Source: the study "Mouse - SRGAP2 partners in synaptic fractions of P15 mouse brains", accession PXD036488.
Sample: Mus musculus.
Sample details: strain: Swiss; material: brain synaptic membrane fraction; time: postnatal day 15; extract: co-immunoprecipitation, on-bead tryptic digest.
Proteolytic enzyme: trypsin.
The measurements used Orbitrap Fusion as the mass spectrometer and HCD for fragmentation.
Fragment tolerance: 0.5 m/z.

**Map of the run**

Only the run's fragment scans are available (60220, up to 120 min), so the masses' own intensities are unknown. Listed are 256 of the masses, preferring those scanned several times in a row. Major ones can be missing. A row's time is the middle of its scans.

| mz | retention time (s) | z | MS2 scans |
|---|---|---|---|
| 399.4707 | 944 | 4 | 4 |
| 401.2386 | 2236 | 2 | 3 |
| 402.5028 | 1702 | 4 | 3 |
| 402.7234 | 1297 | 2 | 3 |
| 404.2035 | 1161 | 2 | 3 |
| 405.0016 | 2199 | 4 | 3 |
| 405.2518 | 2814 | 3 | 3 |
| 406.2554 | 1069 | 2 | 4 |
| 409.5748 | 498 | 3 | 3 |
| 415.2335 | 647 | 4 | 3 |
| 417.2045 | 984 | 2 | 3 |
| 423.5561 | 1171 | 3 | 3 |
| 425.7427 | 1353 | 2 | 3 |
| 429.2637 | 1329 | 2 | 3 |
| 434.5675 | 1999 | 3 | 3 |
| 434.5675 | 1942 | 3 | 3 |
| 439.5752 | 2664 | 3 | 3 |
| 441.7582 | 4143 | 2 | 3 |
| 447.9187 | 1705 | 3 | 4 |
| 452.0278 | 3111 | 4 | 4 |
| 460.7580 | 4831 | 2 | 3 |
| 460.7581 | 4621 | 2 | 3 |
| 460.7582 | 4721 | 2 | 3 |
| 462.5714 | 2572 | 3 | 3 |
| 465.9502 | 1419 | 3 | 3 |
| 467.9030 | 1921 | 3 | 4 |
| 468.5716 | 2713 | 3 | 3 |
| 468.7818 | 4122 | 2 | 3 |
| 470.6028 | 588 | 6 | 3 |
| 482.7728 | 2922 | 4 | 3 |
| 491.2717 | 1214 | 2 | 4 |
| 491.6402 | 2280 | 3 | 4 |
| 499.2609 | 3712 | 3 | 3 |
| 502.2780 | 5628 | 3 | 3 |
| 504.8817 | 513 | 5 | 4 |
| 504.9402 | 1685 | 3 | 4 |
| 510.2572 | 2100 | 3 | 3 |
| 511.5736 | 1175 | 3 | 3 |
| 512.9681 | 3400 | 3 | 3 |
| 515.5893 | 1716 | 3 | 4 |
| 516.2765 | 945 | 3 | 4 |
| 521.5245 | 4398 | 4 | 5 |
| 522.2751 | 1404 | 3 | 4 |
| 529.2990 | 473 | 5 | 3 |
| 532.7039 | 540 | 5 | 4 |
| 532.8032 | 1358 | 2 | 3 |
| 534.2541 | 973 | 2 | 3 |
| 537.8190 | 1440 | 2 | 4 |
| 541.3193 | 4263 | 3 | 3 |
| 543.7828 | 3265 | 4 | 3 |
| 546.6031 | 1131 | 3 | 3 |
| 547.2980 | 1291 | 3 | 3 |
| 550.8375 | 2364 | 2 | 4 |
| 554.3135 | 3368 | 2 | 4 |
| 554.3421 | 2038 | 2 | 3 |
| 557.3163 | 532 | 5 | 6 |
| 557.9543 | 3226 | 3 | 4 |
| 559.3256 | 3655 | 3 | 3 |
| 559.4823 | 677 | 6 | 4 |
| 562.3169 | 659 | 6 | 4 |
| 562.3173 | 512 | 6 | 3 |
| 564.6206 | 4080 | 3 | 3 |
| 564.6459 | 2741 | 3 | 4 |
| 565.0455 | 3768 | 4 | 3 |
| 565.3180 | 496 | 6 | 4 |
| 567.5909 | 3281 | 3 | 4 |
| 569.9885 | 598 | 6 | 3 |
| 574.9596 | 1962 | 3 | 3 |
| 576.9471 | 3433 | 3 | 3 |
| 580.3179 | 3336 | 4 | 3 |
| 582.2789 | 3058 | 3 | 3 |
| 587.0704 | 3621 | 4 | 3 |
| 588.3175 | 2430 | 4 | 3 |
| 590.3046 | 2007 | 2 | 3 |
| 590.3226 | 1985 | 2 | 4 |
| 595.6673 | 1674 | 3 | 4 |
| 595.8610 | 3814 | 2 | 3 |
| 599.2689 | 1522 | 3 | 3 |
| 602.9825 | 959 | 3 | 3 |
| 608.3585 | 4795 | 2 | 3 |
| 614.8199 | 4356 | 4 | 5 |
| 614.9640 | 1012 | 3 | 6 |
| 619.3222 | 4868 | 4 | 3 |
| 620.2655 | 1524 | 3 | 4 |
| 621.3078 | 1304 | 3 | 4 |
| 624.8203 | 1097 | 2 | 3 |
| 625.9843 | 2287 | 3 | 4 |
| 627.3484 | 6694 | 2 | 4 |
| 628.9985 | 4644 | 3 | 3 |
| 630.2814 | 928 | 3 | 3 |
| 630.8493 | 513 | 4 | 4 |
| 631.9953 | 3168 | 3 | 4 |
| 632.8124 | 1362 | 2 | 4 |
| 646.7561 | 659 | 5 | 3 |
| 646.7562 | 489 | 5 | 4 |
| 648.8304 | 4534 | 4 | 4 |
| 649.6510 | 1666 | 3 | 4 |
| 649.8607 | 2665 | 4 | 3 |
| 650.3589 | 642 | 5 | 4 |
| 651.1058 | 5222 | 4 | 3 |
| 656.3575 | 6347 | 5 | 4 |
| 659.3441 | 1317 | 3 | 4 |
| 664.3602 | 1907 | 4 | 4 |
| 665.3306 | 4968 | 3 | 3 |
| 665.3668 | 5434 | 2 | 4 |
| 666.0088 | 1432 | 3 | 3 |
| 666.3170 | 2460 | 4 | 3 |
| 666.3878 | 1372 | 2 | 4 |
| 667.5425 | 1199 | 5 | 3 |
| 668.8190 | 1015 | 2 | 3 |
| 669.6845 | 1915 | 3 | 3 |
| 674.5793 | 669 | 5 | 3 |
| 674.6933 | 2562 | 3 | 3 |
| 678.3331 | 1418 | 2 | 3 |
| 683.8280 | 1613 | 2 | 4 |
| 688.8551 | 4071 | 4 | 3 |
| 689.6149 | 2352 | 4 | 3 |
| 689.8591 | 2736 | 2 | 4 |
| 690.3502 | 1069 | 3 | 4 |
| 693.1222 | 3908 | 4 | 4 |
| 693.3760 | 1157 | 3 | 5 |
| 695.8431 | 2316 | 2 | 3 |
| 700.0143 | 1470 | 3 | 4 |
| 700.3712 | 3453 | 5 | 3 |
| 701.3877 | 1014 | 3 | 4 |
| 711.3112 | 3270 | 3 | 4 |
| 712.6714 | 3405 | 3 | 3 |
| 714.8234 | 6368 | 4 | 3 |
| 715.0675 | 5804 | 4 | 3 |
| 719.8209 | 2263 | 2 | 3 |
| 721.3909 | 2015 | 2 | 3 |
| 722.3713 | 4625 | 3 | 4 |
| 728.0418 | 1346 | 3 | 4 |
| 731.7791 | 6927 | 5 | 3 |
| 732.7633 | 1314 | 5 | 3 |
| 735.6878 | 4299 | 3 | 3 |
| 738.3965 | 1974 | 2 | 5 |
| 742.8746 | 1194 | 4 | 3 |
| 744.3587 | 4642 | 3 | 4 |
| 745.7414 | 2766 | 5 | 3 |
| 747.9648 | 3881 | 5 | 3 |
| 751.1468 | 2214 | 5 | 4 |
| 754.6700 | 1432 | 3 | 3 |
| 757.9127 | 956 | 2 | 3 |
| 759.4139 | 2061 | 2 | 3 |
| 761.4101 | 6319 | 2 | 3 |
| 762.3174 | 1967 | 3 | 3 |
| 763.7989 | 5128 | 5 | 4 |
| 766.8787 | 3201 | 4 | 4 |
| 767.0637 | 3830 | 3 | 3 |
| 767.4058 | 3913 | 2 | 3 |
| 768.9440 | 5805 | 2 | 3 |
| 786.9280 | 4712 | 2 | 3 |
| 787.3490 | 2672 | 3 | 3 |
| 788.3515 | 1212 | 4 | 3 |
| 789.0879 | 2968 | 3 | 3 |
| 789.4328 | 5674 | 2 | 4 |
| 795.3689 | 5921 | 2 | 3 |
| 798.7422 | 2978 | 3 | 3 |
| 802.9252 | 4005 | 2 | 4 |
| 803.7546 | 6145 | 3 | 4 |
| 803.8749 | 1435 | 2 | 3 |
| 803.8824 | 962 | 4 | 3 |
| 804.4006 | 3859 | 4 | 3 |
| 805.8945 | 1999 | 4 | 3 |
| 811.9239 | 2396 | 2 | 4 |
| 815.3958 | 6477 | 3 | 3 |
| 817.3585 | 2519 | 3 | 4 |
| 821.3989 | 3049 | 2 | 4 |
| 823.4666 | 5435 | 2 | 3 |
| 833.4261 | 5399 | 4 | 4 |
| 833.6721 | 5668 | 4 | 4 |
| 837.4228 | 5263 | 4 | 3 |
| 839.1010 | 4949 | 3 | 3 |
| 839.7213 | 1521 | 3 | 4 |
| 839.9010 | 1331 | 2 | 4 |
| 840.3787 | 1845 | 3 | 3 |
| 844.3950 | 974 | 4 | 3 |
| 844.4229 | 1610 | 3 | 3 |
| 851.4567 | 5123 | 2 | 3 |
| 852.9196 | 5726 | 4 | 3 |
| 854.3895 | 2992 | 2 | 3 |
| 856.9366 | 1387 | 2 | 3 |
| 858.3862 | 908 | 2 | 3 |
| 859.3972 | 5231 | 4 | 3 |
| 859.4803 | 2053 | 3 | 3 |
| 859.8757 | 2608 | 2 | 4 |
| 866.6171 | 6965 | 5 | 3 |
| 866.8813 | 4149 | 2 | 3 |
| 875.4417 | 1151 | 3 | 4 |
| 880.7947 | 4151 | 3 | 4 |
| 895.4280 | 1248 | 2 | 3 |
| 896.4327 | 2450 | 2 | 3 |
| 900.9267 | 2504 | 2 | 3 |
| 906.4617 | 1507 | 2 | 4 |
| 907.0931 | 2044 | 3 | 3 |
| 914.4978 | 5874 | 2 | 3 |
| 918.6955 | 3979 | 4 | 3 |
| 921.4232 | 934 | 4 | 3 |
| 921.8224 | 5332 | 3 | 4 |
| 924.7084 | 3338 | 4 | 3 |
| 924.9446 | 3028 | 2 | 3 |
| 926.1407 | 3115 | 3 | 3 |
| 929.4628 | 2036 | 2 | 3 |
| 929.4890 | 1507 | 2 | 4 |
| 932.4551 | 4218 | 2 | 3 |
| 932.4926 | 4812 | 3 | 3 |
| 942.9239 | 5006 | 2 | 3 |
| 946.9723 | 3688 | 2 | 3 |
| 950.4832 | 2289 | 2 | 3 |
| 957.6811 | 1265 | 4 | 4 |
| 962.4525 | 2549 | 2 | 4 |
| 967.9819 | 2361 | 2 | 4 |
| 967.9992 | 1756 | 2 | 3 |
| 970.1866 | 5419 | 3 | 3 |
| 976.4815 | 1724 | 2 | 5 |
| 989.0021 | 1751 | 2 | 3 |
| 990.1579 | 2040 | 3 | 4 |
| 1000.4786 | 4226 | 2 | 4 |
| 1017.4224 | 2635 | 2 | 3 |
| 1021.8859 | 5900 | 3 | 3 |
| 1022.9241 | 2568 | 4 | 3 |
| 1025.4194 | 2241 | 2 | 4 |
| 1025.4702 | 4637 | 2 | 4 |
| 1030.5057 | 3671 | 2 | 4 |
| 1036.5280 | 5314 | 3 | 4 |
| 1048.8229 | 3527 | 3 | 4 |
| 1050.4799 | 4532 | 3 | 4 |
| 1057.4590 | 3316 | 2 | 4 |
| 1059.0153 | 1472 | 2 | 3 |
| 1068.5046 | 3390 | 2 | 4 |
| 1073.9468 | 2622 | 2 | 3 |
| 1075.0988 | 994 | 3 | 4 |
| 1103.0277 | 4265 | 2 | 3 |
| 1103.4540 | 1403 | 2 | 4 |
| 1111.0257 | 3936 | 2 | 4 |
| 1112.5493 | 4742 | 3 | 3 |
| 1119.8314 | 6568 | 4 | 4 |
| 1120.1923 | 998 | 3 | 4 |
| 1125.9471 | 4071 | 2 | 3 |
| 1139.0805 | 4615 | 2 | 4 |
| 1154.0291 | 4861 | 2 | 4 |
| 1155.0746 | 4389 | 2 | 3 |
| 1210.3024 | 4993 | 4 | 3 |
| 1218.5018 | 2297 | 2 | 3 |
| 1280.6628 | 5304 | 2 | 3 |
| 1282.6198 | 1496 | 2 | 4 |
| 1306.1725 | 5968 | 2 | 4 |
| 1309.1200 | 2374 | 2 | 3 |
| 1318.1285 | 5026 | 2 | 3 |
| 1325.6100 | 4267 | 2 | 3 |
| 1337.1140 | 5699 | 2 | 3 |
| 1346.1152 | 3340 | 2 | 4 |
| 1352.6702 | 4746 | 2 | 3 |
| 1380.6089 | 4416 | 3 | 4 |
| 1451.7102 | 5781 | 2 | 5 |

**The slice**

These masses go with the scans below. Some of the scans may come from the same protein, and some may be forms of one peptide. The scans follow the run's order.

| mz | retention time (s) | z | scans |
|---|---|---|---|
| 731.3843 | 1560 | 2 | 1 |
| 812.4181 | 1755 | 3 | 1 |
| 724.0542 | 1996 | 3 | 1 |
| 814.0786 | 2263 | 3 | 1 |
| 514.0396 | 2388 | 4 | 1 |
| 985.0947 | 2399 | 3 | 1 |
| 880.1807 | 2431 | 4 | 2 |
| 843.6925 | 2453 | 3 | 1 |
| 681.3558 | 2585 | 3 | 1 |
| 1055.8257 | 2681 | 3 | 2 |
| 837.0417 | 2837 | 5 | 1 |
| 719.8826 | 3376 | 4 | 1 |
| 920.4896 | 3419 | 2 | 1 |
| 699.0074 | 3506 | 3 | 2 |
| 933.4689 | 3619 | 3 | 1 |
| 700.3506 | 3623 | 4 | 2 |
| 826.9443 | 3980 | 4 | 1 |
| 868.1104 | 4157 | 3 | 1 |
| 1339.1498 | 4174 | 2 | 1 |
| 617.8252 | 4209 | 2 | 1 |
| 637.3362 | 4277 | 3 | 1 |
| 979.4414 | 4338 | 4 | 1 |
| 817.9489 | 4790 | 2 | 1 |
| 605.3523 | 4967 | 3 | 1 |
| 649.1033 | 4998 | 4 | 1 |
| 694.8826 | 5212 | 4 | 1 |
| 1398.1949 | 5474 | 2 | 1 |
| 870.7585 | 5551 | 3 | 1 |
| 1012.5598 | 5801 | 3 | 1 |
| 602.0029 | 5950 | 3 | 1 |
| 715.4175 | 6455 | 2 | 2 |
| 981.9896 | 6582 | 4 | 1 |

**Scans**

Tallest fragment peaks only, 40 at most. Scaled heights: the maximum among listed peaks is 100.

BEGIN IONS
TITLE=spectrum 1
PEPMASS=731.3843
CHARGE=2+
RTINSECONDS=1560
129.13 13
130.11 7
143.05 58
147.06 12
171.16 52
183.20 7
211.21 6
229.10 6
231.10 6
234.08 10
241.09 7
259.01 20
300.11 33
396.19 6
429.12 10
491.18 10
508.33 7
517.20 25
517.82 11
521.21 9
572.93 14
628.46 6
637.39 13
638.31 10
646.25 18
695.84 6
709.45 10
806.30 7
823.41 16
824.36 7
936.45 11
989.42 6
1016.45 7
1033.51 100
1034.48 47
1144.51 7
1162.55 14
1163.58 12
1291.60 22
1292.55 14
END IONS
Top hit: AVEEPLNAFKESK (99%)
From: Leukocyte surface antigen CD47 (Cd47, A0A2R8W6P0)
Identified fragments: y9 1033.51, a2 143.05, b2 171.16, y9 13C 1034.48, b3 300.11, y9^2 517.20, y11 1291.60, y11^2 646.25, y7 823.41, y11 13C 1292.55, y10-H2O^2 572.93, y10 1162.55, y1-H2O 129.13, y11-H2O^2 637.39, y1 147.06, y10 13C 1163.58, y8 936.45, y6 709.45, y2 234.08, y4 491.18, b4 429.12, y5 638.31, b8 824.36, y9-NH3 1016.45, y10-H2O 1144.51, y12^2 695.84

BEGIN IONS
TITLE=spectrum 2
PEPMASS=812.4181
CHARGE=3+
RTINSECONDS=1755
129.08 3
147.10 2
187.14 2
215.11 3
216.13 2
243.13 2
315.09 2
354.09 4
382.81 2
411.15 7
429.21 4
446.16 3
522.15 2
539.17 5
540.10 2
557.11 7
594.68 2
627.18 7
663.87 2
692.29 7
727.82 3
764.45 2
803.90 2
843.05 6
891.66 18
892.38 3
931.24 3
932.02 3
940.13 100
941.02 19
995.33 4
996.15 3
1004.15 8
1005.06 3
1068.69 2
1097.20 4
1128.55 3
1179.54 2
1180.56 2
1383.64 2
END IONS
Top hit: GGGAGEQPPPPSAR(+14.02)STPLPGPPGSPR (35%); or none of these (65%)
From: Serine/threonine-protein kinase BRSK1 (Brsk1, Q5RJI5), if the peptide is right
Identified fragments: y19^2 940.13, y18^2 891.66, y20^2 1004.15, y19^3 627.18, b6-H2O 411.15, b7 557.11, y17^2 843.05, b7-H2O 539.17, y22^2 1097.20, b6 429.21, y19-H2O^2 931.24, y8^2 382.81, b4 243.13, b7-H2O 13C 540.10, y8 764.45

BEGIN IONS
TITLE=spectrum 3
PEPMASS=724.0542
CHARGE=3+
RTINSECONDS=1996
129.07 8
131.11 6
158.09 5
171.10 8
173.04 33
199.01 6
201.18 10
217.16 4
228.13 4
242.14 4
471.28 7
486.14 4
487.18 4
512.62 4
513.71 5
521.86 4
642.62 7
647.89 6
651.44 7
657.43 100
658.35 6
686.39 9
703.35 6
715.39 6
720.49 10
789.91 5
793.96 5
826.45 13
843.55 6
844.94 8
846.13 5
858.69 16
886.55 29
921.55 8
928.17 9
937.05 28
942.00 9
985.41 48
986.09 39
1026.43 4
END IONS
Top hit: SLPTSAEERISALESQPARK (90%)
From: Protein PRRC2C (Prrc2c, Q3TLH4)
Identified fragments: y18^3 657.43, y18^2 985.41, a2 173.04, y16^2 886.55, y17^2 937.05, b2 201.18, y6 or b7 686.39, y1-H2O 129.07, y4 471.28

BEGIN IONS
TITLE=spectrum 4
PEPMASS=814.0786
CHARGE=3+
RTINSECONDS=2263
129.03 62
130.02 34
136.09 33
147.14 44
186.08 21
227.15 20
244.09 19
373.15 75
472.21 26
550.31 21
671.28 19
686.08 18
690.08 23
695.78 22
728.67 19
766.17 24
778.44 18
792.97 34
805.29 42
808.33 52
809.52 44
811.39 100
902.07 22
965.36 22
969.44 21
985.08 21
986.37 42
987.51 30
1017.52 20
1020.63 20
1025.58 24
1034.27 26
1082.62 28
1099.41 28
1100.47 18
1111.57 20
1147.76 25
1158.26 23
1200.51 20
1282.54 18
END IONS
Top hit: QDNRETIELTEDGKPLEVPEK (99%)
From: Vesicular glutamate transporter 2 (Slc17a6, Q8BLE7)
Identified fragments: y7 811.39, y3 373.15, y1-H2O 129.03, p-H2O^3 808.33, y1 147.14, b8 986.37, b8 13C 987.51, b9 1099.41, y4 472.21, b18^2 1034.27, b20^2 or y20-H2O^2 1147.76, b18-H2O^2 1025.58, b18^3 690.08, b8-NH3 969.44, b9^2 550.31, b17^2 985.08, y10 1111.57, b10 1200.51, y12^2 671.28, b2 244.09, b9 13C 1100.47

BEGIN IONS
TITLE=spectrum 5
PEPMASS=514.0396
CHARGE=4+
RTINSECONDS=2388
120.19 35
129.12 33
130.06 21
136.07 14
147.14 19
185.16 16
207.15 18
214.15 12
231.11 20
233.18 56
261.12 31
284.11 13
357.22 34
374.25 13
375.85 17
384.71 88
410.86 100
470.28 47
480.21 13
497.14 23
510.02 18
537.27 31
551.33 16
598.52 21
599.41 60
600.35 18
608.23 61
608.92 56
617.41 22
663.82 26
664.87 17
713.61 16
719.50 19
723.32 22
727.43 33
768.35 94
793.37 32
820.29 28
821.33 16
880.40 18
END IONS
Top hit: RLSLEQIQKHPWYLGGK (99%)
From: Serine/threonine-protein kinase BRSK1 (Brsk1, Q5RJI5)
Identified fragments: y7^2 410.86, b5 599.41, b4 470.28, b3 357.22, a1 or y1-H2O 129.12, b6 727.43, y3 261.12, y5 537.27, y7 820.29, y11^2 663.82, b10^2 or b15^3 617.41, y6 723.32, b14^3 or y10-H2O^2 598.52, y1 147.14, b5 13C 600.35, y7 13C 821.33, imm(Y) 136.07, y4 374.25

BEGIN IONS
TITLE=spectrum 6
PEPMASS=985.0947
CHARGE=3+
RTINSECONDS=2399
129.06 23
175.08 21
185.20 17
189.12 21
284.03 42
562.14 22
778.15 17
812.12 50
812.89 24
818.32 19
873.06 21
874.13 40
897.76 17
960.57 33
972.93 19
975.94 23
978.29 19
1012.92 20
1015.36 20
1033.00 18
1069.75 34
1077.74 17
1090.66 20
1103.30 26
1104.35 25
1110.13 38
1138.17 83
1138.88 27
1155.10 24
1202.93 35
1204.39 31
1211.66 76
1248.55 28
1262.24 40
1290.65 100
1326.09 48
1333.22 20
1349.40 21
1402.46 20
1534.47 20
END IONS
Top hit: STLAGTFGGLQGDHAHEMENSEDTYER as its M+1 isotope (99%)
From: GTP-binding protein REM 2 (Rem2, Q8VEL9)
Identified fragments: y23^2 1290.65, y20^2 1138.17, y21^2 1211.66, y6 812.12, y24^2 1326.09, y22^2 1262.24, y14^2 874.13, y16^2 960.57, b2 189.12, y1 175.08, y17-H2O^2 or b11-H2O 1015.36, b12 1090.66, y11 1402.46

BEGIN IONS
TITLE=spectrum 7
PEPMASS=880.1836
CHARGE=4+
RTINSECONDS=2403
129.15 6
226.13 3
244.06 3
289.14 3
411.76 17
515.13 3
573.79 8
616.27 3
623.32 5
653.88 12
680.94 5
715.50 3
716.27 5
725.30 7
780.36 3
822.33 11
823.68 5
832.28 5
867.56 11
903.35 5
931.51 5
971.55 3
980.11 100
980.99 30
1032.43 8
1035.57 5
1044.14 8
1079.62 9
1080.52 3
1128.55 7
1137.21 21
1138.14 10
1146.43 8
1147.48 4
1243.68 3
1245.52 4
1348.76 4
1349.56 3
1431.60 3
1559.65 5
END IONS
Top hit: KSPSSESEAENVDAQPQSTVRPEEIPPIPENR (99%)
From: Peptidyl-prolyl cis-trans isomerase G (Ppig, A2AR02)
Identified fragments: y17^2 980.11, y20^2 1137.21, y7^2 411.76, y17^3 653.88, y7 822.33, y15^2 867.56, y19^2 1079.62, b10 1032.43, b11 1146.43, b11^2 573.79, y18^2 1044.14, y6 725.30, b8 832.28, b9 903.35, b12^2 623.32, y16^2 931.51, b14^2 716.27, b13^2 680.94, b11 13C 1147.48, b25^2 1348.76, b12 1245.52, y4 515.13, b15^2 780.36, y22^2 1243.68, b14 1431.60, y2 289.14, b5^2 244.06, b6 616.27

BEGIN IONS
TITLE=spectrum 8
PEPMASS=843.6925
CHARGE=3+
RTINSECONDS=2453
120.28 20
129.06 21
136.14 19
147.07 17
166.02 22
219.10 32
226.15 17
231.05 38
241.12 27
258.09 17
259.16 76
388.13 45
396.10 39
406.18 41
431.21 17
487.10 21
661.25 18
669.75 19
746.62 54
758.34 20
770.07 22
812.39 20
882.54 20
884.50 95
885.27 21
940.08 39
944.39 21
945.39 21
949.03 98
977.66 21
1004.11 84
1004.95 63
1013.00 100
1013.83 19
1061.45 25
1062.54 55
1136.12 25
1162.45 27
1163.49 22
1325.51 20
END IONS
Top hit: EEFVQEGAQDAYTYKDRDDYS (90%)
From: Vesicular glutamate transporter 2 (Slc17a6, Q8BLE7)
Identified fragments: y17^2 1013.00, y16^2 949.03, y15^2 884.50, y17-H2O^2 1004.11, b2 259.16, y18^2 1062.54, b3-H2O 388.13, b3 406.18, y16-H2O^2 940.08, a2 231.05, y9 1162.45, b2-H2O 241.12, y8 1061.45, y19^2 1136.12, y9 13C 1163.49, imm(F) 120.28, y10 1325.51, imm(Y) 136.14

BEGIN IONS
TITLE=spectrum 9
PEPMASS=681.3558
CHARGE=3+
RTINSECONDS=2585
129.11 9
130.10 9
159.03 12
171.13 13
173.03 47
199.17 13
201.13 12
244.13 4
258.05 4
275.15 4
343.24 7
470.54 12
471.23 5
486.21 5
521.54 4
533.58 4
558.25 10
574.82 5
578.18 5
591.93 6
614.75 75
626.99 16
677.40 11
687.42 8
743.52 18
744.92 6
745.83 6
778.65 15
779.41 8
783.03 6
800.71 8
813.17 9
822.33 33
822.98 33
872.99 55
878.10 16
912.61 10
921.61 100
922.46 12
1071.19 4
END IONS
Relative to scan 3, this peptide measures about 128.10 Da lighter. The peaks in common include that scan's b2. Shifted by that mass, divided by the ion's charge: scan 3's y4 to 343.24 (y3 here), y16^2 to 822.33 (y15^2 here), y17^2 to 872.99 (y16^2 here), y18^2 to 921.61 (y17^2 here).
Top hit: SLPTSAEERISALESQPAR (99%)
From: Protein PRRC2C (Prrc2c, Q3TLH4)
Identified fragments: y17^2 921.61, y11^2 or y17^3 614.75, y16^2 872.99, a2 173.03, y15^2 822.33, b2 201.13, y17-H2O^2 912.61, y5 558.25, y6 687.42, y7 800.71, y3 343.24, y4 471.23

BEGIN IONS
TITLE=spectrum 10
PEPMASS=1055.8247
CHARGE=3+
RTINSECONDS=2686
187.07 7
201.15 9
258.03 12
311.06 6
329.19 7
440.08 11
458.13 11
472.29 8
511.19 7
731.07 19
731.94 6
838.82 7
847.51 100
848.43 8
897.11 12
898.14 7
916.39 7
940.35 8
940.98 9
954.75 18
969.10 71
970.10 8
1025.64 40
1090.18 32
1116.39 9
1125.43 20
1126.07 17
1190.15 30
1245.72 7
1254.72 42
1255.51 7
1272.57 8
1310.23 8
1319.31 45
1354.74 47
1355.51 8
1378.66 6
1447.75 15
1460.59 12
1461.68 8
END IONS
Top hit: EAAGEAEEEAELGSVPGGERPAGEGQGEPSLR (90%)
From: Calmodulin-regulated spectrin-associated protein 3 (Camsap3, Q80VC9)
Identified fragments: y17^2 847.51, y20^2 969.10, y27^2 1354.74, y26^2 1319.31, y25^2 or b26^2 1254.72, y21^2 1025.64, y22^2 1090.18, y24^2 1190.15, y23^2 1125.43, y29^2 1447.75, y18^2 897.11, b5 458.13, b5-H2O 440.08, b11 1116.39, b2 201.15, y4 472.29, y26-H2O^2 1310.23, y19^2 940.35, b4 329.19, b6-H2O 511.19, b9 916.39, b4-H2O 311.06

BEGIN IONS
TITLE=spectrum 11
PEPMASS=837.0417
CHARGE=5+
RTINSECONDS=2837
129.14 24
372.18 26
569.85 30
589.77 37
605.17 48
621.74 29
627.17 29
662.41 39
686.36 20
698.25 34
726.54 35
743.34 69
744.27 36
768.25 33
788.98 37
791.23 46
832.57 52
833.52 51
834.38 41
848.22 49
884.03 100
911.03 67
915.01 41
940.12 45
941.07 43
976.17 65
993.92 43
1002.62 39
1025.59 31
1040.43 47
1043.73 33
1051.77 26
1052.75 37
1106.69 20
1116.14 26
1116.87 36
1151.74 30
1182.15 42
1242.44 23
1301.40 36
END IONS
Top hit: RVVETIQAQLLSTHDQPSVQALADEKN(+0.98)GAQTRPAGTPPR (55%); or RVVETIQAQLLSTHDQPSVQALADEKNGAQ(+0.98)TRPAGTPPR (15%); or none of these (30%)
From: Serine/threonine-protein kinase BRSK1 (Brsk1, Q5RJI5), if the peptide is right
Identified fragments under the best match: y17^2 884.03, y19^2 976.17, y20^2 1040.43, y26^3 915.01, b18^2 1002.62, y13^2 662.41, b14^2 788.98, b24^2 1301.40, b6 698.25, b21^3 768.25, b9 1025.59, y11 or b21^2 1151.74, b10^2 569.85, b20^2 1116.14, b19^2 1051.77, a1 129.14

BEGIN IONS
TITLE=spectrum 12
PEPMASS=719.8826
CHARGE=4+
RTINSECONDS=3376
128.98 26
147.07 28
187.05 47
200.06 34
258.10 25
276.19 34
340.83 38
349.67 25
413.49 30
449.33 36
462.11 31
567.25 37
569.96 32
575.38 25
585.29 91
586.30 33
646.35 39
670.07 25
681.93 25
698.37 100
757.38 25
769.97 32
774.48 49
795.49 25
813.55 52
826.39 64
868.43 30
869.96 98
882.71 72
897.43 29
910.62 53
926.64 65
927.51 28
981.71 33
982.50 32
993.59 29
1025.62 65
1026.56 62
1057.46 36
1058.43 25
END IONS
Top hit: RVVETIQAQLLSTHDQPSVQALADEK (99%)
From: Serine/threonine-protein kinase BRSK1 (Brsk1, Q5RJI5)
Identified fragments: b6 698.37, y16^2 869.96, b5 585.29, b9 1025.62, y17^2 926.64, b7 826.39, b16^2 910.62, y15^2 813.55, y7 774.48, y6 646.35, b5-H2O 567.25, y10 1057.46, b8^2 449.33, y2 276.19, b5 13C 586.30, b10^2 569.96, y14^2 769.97, y4 462.11, b18-H2O^2 993.59, b8 897.43, y1 147.07, y7-NH3 757.38, y2-H2O 258.10, y5 575.38, b12^2 670.07, b6^2 349.67, y10 13C 1058.43

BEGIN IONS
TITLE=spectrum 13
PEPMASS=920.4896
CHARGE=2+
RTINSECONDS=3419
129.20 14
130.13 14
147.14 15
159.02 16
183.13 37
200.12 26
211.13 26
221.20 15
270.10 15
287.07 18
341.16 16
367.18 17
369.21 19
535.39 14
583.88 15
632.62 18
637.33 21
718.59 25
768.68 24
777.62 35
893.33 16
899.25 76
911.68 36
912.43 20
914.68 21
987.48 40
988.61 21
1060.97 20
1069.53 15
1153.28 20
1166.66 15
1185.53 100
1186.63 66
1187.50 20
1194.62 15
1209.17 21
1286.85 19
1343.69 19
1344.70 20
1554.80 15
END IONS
Top hit: QASPLGTPTPEADTTLLK (90%)
From: GTP-binding protein REM 2 (Rem2, Q8VEL9)
Identified fragments: y11 1185.53, y11 13C 1186.63, y9 987.48, b2-NH3 183.13, p-H2O^2 911.68, y15^2 777.62, b2 200.12, y9 13C 988.61, b7-H2O 637.33, p-NH3^2 912.43, y13 13C 1344.70, y13 1343.69, y12 1286.85, b3 287.07, b4-NH3 367.18, b3-NH3 270.10, y1 147.14, y1-NH3 130.13

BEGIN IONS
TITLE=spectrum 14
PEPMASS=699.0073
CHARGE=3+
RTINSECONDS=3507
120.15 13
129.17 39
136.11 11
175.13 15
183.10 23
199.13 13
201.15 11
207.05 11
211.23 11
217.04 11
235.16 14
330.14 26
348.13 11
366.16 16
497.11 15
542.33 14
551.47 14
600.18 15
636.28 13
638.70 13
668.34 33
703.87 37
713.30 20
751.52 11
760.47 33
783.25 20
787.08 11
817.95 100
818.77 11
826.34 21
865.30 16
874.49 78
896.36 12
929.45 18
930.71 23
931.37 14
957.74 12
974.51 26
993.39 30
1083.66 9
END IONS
Top hit: FSLIDLAGNERGADTSSADR (99%)
From: Kinesin-like protein KIF2A (Kif2a, P28740)
Identified fragments: y16^2 817.95, y17^2 874.49, y14^2 703.87, y13^2 668.34, b7 or y15^2 760.47, b3-H2O 330.14, y19^2 974.51, y1 175.13, b2 235.16, b9 or y18^2 931.37, imm(F) 120.15, y6 636.28, a2 207.05, y7 or y15-H2O^2 751.52, b2-H2O 217.04, b3 348.13

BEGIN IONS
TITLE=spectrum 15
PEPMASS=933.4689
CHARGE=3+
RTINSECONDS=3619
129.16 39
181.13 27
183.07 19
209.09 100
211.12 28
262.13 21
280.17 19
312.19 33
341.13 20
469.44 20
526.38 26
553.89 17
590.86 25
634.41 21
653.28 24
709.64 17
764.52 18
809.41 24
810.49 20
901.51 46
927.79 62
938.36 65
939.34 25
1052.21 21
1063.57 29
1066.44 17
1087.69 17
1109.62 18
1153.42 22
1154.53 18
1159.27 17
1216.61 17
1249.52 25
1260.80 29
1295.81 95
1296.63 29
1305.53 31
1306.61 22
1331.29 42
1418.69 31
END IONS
Top hit: HAASDVDLEIESLLNQQSTKEQQSK (99%)
From: N(6)-adenosine-methyltransferase catalytic subunit METTL3 (Mettl3, Q8C3P7)
Identified fragments: b2 209.09, y23^2 1295.81, b9 938.36, p-H2O^3 927.79, y24^2 1331.29, y1-H2O 129.16, y12 1418.69, y11 1305.53, y9 1063.57, a2 181.13, b10^2 526.38, b11^2 590.86, b12-H2O 1249.52, b9 13C 939.34, b8 809.41, y11^2 653.28, y11 13C 1306.61, b12^2 634.41, b3-H2O 262.13, y18^2 1052.21, b3 280.17, y19^2 1109.62, y20^2 1159.27, y21^2 1216.61, y12^2 709.64

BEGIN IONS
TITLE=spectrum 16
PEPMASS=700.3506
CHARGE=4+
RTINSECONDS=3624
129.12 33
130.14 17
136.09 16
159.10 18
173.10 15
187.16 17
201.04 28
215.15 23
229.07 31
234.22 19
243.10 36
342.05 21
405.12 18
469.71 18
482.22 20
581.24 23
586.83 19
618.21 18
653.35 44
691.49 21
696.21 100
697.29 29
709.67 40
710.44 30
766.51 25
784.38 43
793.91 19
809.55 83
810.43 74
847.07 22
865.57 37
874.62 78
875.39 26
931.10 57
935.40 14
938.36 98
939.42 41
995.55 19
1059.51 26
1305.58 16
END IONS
Same neutral mass as scan 15, in a different charge state and at about the same time. Recurring here: that scan's b9, y11, y11^2 and y12^2.
Top hit: HAASDVDLEIESLLNQQSTKEQQSK (90%)
From: N(6)-adenosine-methyltransferase catalytic subunit METTL3 (Mettl3, Q8C3P7)
Identified fragments: b9 938.36, b8 or y14^2 809.55, y15^2 874.62, y16^2 931.10, y11^2 653.35, b9 13C 939.42, y12^2 709.67, y15-H2O^2 865.57, y1-H2O 129.12, y13^2 766.51, b6 581.24, b5 482.22, y17^2 995.55, y2 234.22, b8^2 405.12, b9^2 469.71, y11 1305.58, y8 935.40

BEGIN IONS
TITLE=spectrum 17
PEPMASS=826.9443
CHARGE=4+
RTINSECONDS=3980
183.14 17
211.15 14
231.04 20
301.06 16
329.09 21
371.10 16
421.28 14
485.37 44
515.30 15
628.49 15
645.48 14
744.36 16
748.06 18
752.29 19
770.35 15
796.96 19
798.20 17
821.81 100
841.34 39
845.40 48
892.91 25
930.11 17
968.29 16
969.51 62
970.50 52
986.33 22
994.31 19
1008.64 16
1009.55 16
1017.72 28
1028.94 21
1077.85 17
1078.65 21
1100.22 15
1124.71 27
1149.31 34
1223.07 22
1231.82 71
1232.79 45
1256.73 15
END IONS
Top hit: VDNADLAAAPGLEQVKEAGVVN(+0.98)GDPVSLGIQKK as its M+1 isotope (85%); or none of these (15%)
From: Protein CUSTOS (Custos, Q3UY34)
Identified fragments: y24^3 821.81, y24^2 1231.82, y9 969.51, y25^3 845.40, y9^2 485.37, b9 841.34, y27^3 892.91, b3 329.09, b16^2 796.96, b8-H2O 752.29, a3 301.06, b8 770.35, y12 1256.73, b5 515.30, b9^2 421.28

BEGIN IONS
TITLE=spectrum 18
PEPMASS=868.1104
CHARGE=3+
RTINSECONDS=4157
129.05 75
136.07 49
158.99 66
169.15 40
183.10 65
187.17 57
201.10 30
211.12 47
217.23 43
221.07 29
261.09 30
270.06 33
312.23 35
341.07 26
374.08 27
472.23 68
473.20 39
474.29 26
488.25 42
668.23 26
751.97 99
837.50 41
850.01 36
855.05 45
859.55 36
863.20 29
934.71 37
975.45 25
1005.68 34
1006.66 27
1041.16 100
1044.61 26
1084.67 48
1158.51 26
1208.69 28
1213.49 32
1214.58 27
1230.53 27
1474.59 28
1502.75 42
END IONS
Top hit: SVTFSPDLGPVPPEGLGDYNRAVSK (90%)
From: Calmodulin-regulated spectrin-associated protein 3 (Camsap3, Q80VC9)
Identified fragments: y20^2 1041.16, y14^2 751.97, y1-H2O 129.05, a2 158.99, b2 187.17, imm(Y) 136.07, y21^2 1084.67, y14 1502.75, y7 837.50, b2-H2O 169.15, y16^2 850.01, y23^2 1208.69, y22^2 1158.51

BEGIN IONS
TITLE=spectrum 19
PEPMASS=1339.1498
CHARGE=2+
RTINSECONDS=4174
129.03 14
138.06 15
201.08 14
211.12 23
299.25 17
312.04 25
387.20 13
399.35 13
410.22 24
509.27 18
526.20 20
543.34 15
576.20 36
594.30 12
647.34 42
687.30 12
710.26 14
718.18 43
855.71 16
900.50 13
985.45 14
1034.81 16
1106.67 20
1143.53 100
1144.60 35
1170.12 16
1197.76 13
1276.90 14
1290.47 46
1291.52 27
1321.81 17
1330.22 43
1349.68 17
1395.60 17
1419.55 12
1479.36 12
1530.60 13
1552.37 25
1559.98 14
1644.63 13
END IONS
Top hit: QGIQVNSQFQQEFPSLQAAGDQEK (90%)
From: a variant or close relative of Protein PRRC2C (Prrc2c, Q3TLH4)
Identified fragments: y11 1143.53, y12 1290.47, p-H2O^2 1330.22, y7 718.18, y6 647.34, y5 576.20, y11 13C 1144.60, y12 13C 1291.52, b4-NH3 410.22, b5 526.20, b5-NH3 509.27, b3 299.25, b7-NH3 or y13^2 710.26, b9-NH3 985.45, y1-H2O 129.03, y3-NH3 387.20, a4 399.35, y14-NH3 1530.60, y13 1419.55

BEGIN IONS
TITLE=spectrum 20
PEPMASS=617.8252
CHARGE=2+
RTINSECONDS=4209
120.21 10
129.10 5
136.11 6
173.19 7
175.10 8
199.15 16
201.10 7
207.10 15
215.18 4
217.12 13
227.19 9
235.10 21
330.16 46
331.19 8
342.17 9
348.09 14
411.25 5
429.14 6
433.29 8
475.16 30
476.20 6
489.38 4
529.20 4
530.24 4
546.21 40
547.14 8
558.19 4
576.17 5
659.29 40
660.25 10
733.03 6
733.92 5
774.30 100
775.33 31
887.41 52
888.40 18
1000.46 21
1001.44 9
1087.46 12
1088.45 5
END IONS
Compared with scan 14, this peptide measures about 860.36 Da lighter. The peaks in common include that scan's b2, b3 and y1.
Top hit: FSLIDLAGNER (99%)
From: Kinesin-like protein KIF2A (Kif2a, P28740)
Identified fragments: y7 774.30, y8 887.41, b3-H2O or y6^2 330.16, y6 659.29, y5 546.21, y7 13C 775.33, y4 475.16, y9 1000.46, b2 235.10, y8 13C 888.40, a2 207.10, b3 348.09, b2-H2O 217.12, y10 1087.46, y6 13C 660.25, y9 13C 1001.44, y1 175.10, y5 13C 547.14, a4 433.29, y4 13C 476.20, b5 576.17, y10 13C 1088.45, b5-H2O 558.19, y5-NH3 529.20

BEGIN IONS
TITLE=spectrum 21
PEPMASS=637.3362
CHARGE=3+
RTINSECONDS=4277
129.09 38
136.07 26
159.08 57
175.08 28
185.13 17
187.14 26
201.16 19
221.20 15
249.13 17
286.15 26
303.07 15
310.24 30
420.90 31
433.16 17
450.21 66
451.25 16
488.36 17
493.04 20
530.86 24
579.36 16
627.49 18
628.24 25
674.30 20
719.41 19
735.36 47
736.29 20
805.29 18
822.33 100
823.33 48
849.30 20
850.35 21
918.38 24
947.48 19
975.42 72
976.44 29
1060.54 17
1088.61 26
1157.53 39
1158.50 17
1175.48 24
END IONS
Top hit: LYRLQEDGLSVWFQR (99%)
From: 1-phosphatidylinositol 4,5-bisphosphate phosphodiesterase delta-3 (Plcd3, Q8K2J0)
Identified fragments: y6 822.33, b8 975.42, y3 450.21, imm(W) 159.08, y6 13C 823.33, y5 735.36, b10-H2O 1157.53, b8 13C 976.44, y1 175.08, y2-NH3 286.15, imm(Y) 136.07, b9 1088.61, b10 1175.48, b7 918.38, y5 13C 736.29, b5 674.30, y6-NH3 805.29, b8^2 488.36, b3 433.16, a2 249.13, b10-H2O 13C 1158.50, b10-H2O^2 579.36, y3 13C 451.25, y2 303.07

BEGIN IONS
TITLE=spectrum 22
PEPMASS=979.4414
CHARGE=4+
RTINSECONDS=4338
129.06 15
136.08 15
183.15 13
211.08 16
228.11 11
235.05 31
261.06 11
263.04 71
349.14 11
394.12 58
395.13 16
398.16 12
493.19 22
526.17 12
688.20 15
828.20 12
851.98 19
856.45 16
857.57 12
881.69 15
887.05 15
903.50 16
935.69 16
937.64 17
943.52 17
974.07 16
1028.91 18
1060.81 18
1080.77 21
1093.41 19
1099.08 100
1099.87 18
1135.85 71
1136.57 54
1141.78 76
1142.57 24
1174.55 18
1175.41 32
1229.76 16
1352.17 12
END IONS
Top hit: DFMVQGGDFSEGNGRGGESIYGGFFEDESFAVKHNK (90%)
From: Peptidyl-prolyl cis-trans isomerase G (Ppig, A2AR02)
Identified fragments: y31^3 1099.08, y32^3 1141.78, b2 263.04, b3 394.12, a2 235.05, b4 493.19, y10 1174.55, y29^3 1060.81, b3 13C 395.13, b17^2 or y15^2 856.45, y1-H2O 129.06, imm(Y) 136.08, y4 526.17, y3 398.16, b16^2 or y14^2 828.20, y2 261.06

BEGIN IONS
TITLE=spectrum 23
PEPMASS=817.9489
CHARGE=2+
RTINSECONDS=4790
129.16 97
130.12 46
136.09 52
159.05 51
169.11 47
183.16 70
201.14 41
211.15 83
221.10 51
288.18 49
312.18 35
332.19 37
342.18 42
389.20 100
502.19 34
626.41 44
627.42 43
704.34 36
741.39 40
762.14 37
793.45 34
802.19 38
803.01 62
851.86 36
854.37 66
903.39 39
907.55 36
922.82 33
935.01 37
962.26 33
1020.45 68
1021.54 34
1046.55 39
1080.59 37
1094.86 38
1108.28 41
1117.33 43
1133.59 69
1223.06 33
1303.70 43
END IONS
Top hit: (+42.01)-AAFGLLSYEQRPLK (90%)
From: Mediator of RNA polymerase II transcription subunit 12-like protein (Med12l, Q8BQM9)
Identified fragments: b4 389.20, y1-H2O 129.16, y9 1133.59, y8 1020.45, imm(Y) 136.09, y11 1303.70, b3 332.19, y8 13C 1021.54, b5 502.19

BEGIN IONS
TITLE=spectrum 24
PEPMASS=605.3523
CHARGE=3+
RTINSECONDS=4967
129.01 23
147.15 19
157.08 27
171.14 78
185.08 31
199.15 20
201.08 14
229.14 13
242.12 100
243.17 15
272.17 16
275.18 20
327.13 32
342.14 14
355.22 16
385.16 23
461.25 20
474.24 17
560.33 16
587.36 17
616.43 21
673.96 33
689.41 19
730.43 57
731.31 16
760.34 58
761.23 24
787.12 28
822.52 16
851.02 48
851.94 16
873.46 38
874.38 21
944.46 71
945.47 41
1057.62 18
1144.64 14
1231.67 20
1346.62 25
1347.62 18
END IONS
Top hit: LGALLDSSIAIAEVWKK (99%)
From: Protein CUSTOS (Custos, Q3UY34)
Identified fragments: b3 242.12, b2 171.14, y8 944.46, y6 760.34, y13^2 730.43, y16^2 851.02, y8 13C 945.47, y7 873.46, y12^2 673.96, y14^2 787.12, y12 1346.62, y6 13C 761.23, y7 13C 874.38, y11^2 616.43, y3 461.25, y11 1231.67, y2 275.18, y1 147.15, y5 689.41, y12 13C 1347.62, y9 1057.62, b4 355.22, y4 560.33, y15^2 822.52, y10 1144.64

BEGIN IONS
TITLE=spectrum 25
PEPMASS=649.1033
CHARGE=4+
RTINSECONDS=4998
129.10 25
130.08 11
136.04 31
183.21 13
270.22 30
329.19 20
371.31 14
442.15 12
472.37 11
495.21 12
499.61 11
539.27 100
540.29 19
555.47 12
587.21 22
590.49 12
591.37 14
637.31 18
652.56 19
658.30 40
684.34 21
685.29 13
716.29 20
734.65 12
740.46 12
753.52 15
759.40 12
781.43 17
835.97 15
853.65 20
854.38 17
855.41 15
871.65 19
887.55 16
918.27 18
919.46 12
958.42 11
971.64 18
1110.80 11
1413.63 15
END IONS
Top hit: RTESIATQAENLVKEAAELPLGPR (99%)
From: Nesprin-1 (Syne1, Q6ZWR6)
Identified fragments: y5 539.27, b6 658.30, y5^2 270.22, a1 129.10, b5 587.21, y3 329.19, b16^2 871.65, y5 13C 540.29, y17^2 918.27, b18^2 971.64, y16^2 854.38, y7 781.43, b8 887.55, b13 1413.63, b15^2 835.97, y4 442.15, b7 759.40, b9 958.42

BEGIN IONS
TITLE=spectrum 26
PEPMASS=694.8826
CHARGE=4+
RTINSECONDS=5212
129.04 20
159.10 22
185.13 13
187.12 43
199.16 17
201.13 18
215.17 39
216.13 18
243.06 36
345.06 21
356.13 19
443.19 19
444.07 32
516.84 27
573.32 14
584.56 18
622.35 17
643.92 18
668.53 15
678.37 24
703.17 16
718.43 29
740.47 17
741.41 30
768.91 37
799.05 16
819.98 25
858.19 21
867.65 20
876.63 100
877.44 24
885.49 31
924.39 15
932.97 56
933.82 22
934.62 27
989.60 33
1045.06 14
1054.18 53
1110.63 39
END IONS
Top hit: VSQEILELLNTTTAKEQSIVEKFR (99%)
From: N(6)-adenosine-methyltransferase catalytic subunit METTL3 (Mettl3, Q8C3P7)
Identified fragments: y15^2 876.63, y16^2 932.97, y18^2 1054.18, b2 187.12, y19^2 1110.63, y13^2 768.91, y17^2 989.60, b4 444.07, y12^2 718.43, y5 678.37, a2 159.10, y15-H2O^2 867.65, y16^3 622.35, y18^3 703.17, y18-H2O^2 1045.06

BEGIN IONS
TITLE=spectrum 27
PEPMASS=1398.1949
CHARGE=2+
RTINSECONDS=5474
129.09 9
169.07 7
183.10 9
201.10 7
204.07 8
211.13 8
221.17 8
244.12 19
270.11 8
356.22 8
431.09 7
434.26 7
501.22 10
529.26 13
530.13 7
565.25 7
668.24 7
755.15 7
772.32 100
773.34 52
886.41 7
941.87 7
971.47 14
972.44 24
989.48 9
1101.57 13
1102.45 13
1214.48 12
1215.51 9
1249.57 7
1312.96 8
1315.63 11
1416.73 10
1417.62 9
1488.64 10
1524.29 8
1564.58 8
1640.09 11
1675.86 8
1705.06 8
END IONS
Top hit: LSLNFEDSTLSTATTLESIPSSAGEPK (90%)
From: a variant or close relative of Synaptotagmin-7 (Syt7, A0A498WGM0)
Identified fragments: y8 772.32, y8 13C 773.34, y10 972.44, y2 244.12, y11 1101.57, y12 1214.48, y13 1315.63, y5 501.22, y14 1416.73, b2-H2O 183.10, y14 13C 1417.62, b9-H2O or y20^2 989.48, y12 13C 1215.51, y1-H2O 129.09, b15-NH3 1564.58, y17 1675.86, y3-NH3 356.22, b2 201.10

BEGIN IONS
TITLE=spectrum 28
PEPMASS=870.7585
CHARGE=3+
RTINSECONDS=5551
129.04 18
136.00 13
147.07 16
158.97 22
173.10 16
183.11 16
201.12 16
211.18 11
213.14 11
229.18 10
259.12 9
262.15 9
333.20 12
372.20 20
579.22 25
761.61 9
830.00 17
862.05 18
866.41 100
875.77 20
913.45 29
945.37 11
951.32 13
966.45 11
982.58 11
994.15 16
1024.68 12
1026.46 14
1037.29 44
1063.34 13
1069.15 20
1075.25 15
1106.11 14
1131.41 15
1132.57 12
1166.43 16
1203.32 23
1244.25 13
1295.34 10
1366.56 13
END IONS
Top hit: SLISDKTAEWIAEEEDDVFVASR (99%)
From: NHS-like protein 2 (Nhsl2, B1AXH1)
Identified fragments: y9 1037.29, y5 579.22, imm(W) 158.97, b2-H2O 183.11, y10 1166.43, b2 201.12, a2 173.10, b10 1131.41, y12 1366.56, b10 13C 1132.57, y3 333.20, b9 945.37, y11 1295.34, y2 262.15

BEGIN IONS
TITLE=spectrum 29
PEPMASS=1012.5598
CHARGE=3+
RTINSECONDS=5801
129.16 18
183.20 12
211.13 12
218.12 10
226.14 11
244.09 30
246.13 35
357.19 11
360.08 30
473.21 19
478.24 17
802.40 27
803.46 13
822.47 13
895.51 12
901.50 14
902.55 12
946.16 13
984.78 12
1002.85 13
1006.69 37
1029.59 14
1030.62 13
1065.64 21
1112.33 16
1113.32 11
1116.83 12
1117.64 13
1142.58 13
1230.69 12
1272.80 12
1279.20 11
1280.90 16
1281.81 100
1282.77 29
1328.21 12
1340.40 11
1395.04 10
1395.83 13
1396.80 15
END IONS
Top hit: NMNLPEIPRNINIGDISIKVPNLPSFK as its M+2 isotope (40%); or NMNLPEIPRNINIGDISIKVPN(+0.98)LPSFK as its M+1 isotope (30%); or NMNLPEIPRN(+0.98)INIGDISIKVPNLPSFK as its M+1 isotope (10%); or NMNLPEIPRNIN(+0.98)IGDISIKVPNLPSFK as its M+1 isotope (10%)
From: AP-3 complex subunit sigma-1 (Ap3s1, Q9DCR2)
Identified fragments under the best match: b2 246.13, b3 360.08, y7 802.40, b9 1065.64, b4 473.21, y1-H2O 129.16, y4 478.24, y8 901.50, y9 1029.59, y10 1142.58, b18^2 1002.85, y22^3 822.47, y7 13C 803.46, b20^2 1116.83, a2 218.12, y25^2 1395.04

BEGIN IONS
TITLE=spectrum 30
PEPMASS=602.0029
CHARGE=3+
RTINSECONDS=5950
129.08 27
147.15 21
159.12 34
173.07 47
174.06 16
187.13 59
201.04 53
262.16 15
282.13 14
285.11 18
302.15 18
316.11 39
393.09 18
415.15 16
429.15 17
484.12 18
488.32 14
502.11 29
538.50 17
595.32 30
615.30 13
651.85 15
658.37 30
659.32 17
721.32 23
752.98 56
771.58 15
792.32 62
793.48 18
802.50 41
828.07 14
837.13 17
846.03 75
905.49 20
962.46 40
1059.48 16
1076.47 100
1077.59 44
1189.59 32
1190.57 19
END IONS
Top hit: ISVSDLINGIASLKMDK (99%)
From: Leukocyte surface antigen CD47 (Cd47, A0A2R8W6P0)
Identified fragments: y10 1076.47, y16^2 846.03, y7 792.32, y14^2 752.98, b2 201.04, a2 173.07, y10 13C 1077.59, y15^2 802.50, y9 962.46, y11 1189.59, y11^2 595.32, b5 502.11, y1-H2O 129.08, y6 721.32, y1 147.15, y8 905.49, y11 13C 1190.57, b5-H2O 484.12, y3 393.09, y7 13C 793.48, y10-NH3 1059.48, y2 262.16, y12^2 651.85, b3-H2O 282.13, b6 615.30

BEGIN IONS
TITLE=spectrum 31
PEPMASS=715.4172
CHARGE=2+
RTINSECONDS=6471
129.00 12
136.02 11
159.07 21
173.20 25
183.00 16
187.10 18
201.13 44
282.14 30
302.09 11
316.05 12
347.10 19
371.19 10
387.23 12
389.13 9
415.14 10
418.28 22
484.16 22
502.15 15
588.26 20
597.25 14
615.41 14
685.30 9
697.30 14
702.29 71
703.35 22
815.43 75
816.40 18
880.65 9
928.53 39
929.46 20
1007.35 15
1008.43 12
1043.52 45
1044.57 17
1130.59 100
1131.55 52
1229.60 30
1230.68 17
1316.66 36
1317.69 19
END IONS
Against scan 30, this peptide measures about 374.17 Da lighter. Shared peaks include scan 30's b2 and b5. Moved by the same mass: that scan's y6 to 347.10 (y3 here), y7 to 418.28 (y4 here), y9 to 588.26 (y6 here), y10 to 702.29 (y7 here), y11 to 815.43 (y8 here).
Top hit: ISVSDLINGIASLK (99%)
From: Leukocyte surface antigen CD47 (Cd47, A0A2R8W6P0)
Identified fragments: y11 1130.59, y8 815.43, y7 702.29, y11 13C 1131.55, y10 1043.52, b2 201.13, y9 928.53, y13 1316.66, b3-H2O 282.14, y12 1229.60, y4 418.28, y7 13C 703.35, b5-H2O 484.16, y9 13C 929.46, y6 588.26, y3 347.10, y13 13C 1317.69, y8 13C 816.40, y12 13C 1230.68, y10 13C 1044.57, b2-H2O 183.00, b5 502.15, b6-H2O 597.25, y12^2 or b6 615.41, y1-H2O 129.00, b4 387.23, y7-NH3 685.30

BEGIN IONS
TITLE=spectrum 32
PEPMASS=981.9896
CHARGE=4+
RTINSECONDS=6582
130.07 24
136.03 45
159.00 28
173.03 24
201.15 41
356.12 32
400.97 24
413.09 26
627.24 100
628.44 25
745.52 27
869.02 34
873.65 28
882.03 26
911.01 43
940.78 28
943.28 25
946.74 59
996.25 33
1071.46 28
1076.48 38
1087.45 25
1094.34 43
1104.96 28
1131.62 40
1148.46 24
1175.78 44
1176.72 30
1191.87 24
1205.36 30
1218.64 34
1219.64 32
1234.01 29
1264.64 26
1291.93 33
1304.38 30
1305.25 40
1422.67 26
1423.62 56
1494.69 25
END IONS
Top hit: SLISDKTAEWIAEEEDDVFVASRTTEDLFTVIHR as its M+2 isotope (90%)
From: NHS-like protein 2 (Nhsl2, B1AXH1)
Identified fragments: b6-NH3 627.24, y16^2 946.74, y20^2 1175.78, b2 201.15, b10 1131.62, b22^2 1218.64, y17^2 996.25, y22^2 1304.38, imm(W) 159.00, b7 745.52, b6-NH3 13C 628.44, a2 173.03

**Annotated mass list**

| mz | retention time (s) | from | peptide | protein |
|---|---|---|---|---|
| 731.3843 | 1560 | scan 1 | AVEEPLNAFKESK | Cd47 |
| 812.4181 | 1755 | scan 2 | GGGAGEQPPPPSAR(+14.02)STPLPGPPGSPR (only a guess) | Brsk1, if the peptide is right |
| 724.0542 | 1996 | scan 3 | SLPTSAEERISALESQPARK | Prrc2c |
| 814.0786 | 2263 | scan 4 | QDNRETIELTEDGKPLEVPEK | Slc17a6 |
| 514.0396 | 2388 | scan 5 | RLSLEQIQKHPWYLGGK | Brsk1 |
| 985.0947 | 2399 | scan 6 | STLAGTFGGLQGDHAHEMENSEDTYER as its M+1 isotope | Rem2 |
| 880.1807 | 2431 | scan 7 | KSPSSESEAENVDAQPQSTVRPEEIPPIPENR | Ppig |
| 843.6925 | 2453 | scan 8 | EEFVQEGAQDAYTYKDRDDYS | Slc17a6 |
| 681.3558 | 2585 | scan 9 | SLPTSAEERISALESQPAR | Prrc2c |
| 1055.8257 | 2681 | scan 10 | EAAGEAEEEAELGSVPGGERPAGEGQGEPSLR | Camsap3 |
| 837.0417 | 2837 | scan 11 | RVVETIQAQLLSTHDQPSVQALADEKN(+0.98)GAQTRPAGTPPR (uncertain) | Brsk1, if the peptide is right |
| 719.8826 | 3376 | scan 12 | RVVETIQAQLLSTHDQPSVQALADEK | Brsk1 |
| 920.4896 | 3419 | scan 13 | QASPLGTPTPEADTTLLK | Rem2 |
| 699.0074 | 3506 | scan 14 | FSLIDLAGNERGADTSSADR | Kif2a |
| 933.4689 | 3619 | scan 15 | HAASDVDLEIESLLNQQSTKEQQSK | Mettl3 |
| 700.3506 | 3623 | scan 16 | HAASDVDLEIESLLNQQSTKEQQSK | Mettl3 |
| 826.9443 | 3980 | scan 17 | VDNADLAAAPGLEQVKEAGVVN(+0.98)GDPVSLGIQKK as its M+1 isotope | Custos |
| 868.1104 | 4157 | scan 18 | SVTFSPDLGPVPPEGLGDYNRAVSK | Camsap3 |
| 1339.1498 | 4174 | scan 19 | QGIQVNSQFQQEFPSLQAAGDQEK | a variant or close relative of Prrc2c |
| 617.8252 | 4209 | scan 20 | FSLIDLAGNER | Kif2a |
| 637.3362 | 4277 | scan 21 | LYRLQEDGLSVWFQR | Plcd3 |
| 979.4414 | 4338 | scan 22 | DFMVQGGDFSEGNGRGGESIYGGFFEDESFAVKHNK | Ppig |
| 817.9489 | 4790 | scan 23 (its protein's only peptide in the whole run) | (+42.01)-AAFGLLSYEQRPLK | Med12l (rests on one peptide) |
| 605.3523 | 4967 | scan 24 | LGALLDSSIAIAEVWKK | Custos |
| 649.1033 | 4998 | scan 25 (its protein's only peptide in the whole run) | RTESIATQAENLVKEAAELPLGPR | Syne1 (rests on one peptide) |
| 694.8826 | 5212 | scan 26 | VSQEILELLNTTTAKEQSIVEKFR | Mettl3 |
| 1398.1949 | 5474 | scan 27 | LSLNFEDSTLSTATTLESIPSSAGEPK | a variant or close relative of Syt7 |
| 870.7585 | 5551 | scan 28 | SLISDKTAEWIAEEEDDVFVASR | Nhsl2 |
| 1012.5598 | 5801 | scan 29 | NMNLPEIPRNINIGDISIKVPNLPSFK as its M+2 isotope (uncertain) | Ap3s1 |
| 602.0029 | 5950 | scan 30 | ISVSDLINGIASLKMDK | Cd47 |
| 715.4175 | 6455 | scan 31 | ISVSDLINGIASLK | Cd47 |
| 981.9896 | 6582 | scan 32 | SLISDKTAEWIAEEEDDVFVASRTTEDLFTVIHR as its M+2 isotope | Nhsl2 |

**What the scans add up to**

- Scans 1, 30 and 31: 3 peptides of Leukocyte surface antigen CD47 (Cd47, A0A2R8W6P0). These scans cover residues 86-102 and 324-336 of its 342 residues.
- Scans 3, 9 and 19: 3 peptides of Protein PRRC2C (Prrc2c, Q3TLH4) or of its close relatives.
- Scans 4 and 8: 2 peptides of Vesicular glutamate transporter 2 (Slc17a6, Q8BLE7). These scans cover residues 35-55 and 562-582 of its 582 residues.
- Scans 5 and 12: 2 peptides of Serine/threonine-protein kinase BRSK1 (Brsk1, Q5RJI5). These scans cover residues 273-289 and 704-729 of its 778 residues. Scans 2 and 11 may belong here too.
- Scans 6 and 13: 2 peptides of GTP-binding protein REM 2 (Rem2, Q8VEL9). These scans cover residues 25-42 and 129-155 of its 341 residues.
- Scans 7 and 22: 2 peptides of Peptidyl-prolyl cis-trans isomerase G (Ppig, A2AR02). These scans cover residues 71-106 and 251-282 of its 752 residues.
- Scans 10 and 18: 2 peptides of Calmodulin-regulated spectrin-associated protein 3 (Camsap3, Q80VC9). These scans cover residues 645-676 and 679-703 of its 1252 residues.
- Scans 14 and 20: 2 peptides of Kinesin-like protein KIF2A (Kif2a, P28740). These scans cover residues 452-471 of its 705 residues.
- Scans 15, 16 and 26: 2 peptides of N(6)-adenosine-methyltransferase catalytic subunit METTL3 (Mettl3, Q8C3P7). These scans cover residues 216-240 and 242-265 of its 580 residues.
- Scans 17 and 24: 2 peptides of Protein CUSTOS (Custos, Q3UY34). These scans cover residues 91-107 and 198-230 of its 256 residues.
- Scans 28 and 32: 2 peptides of NHS-like protein 2 (Nhsl2, B1AXH1). These scans cover residues 1080-1113 of its 1219 residues.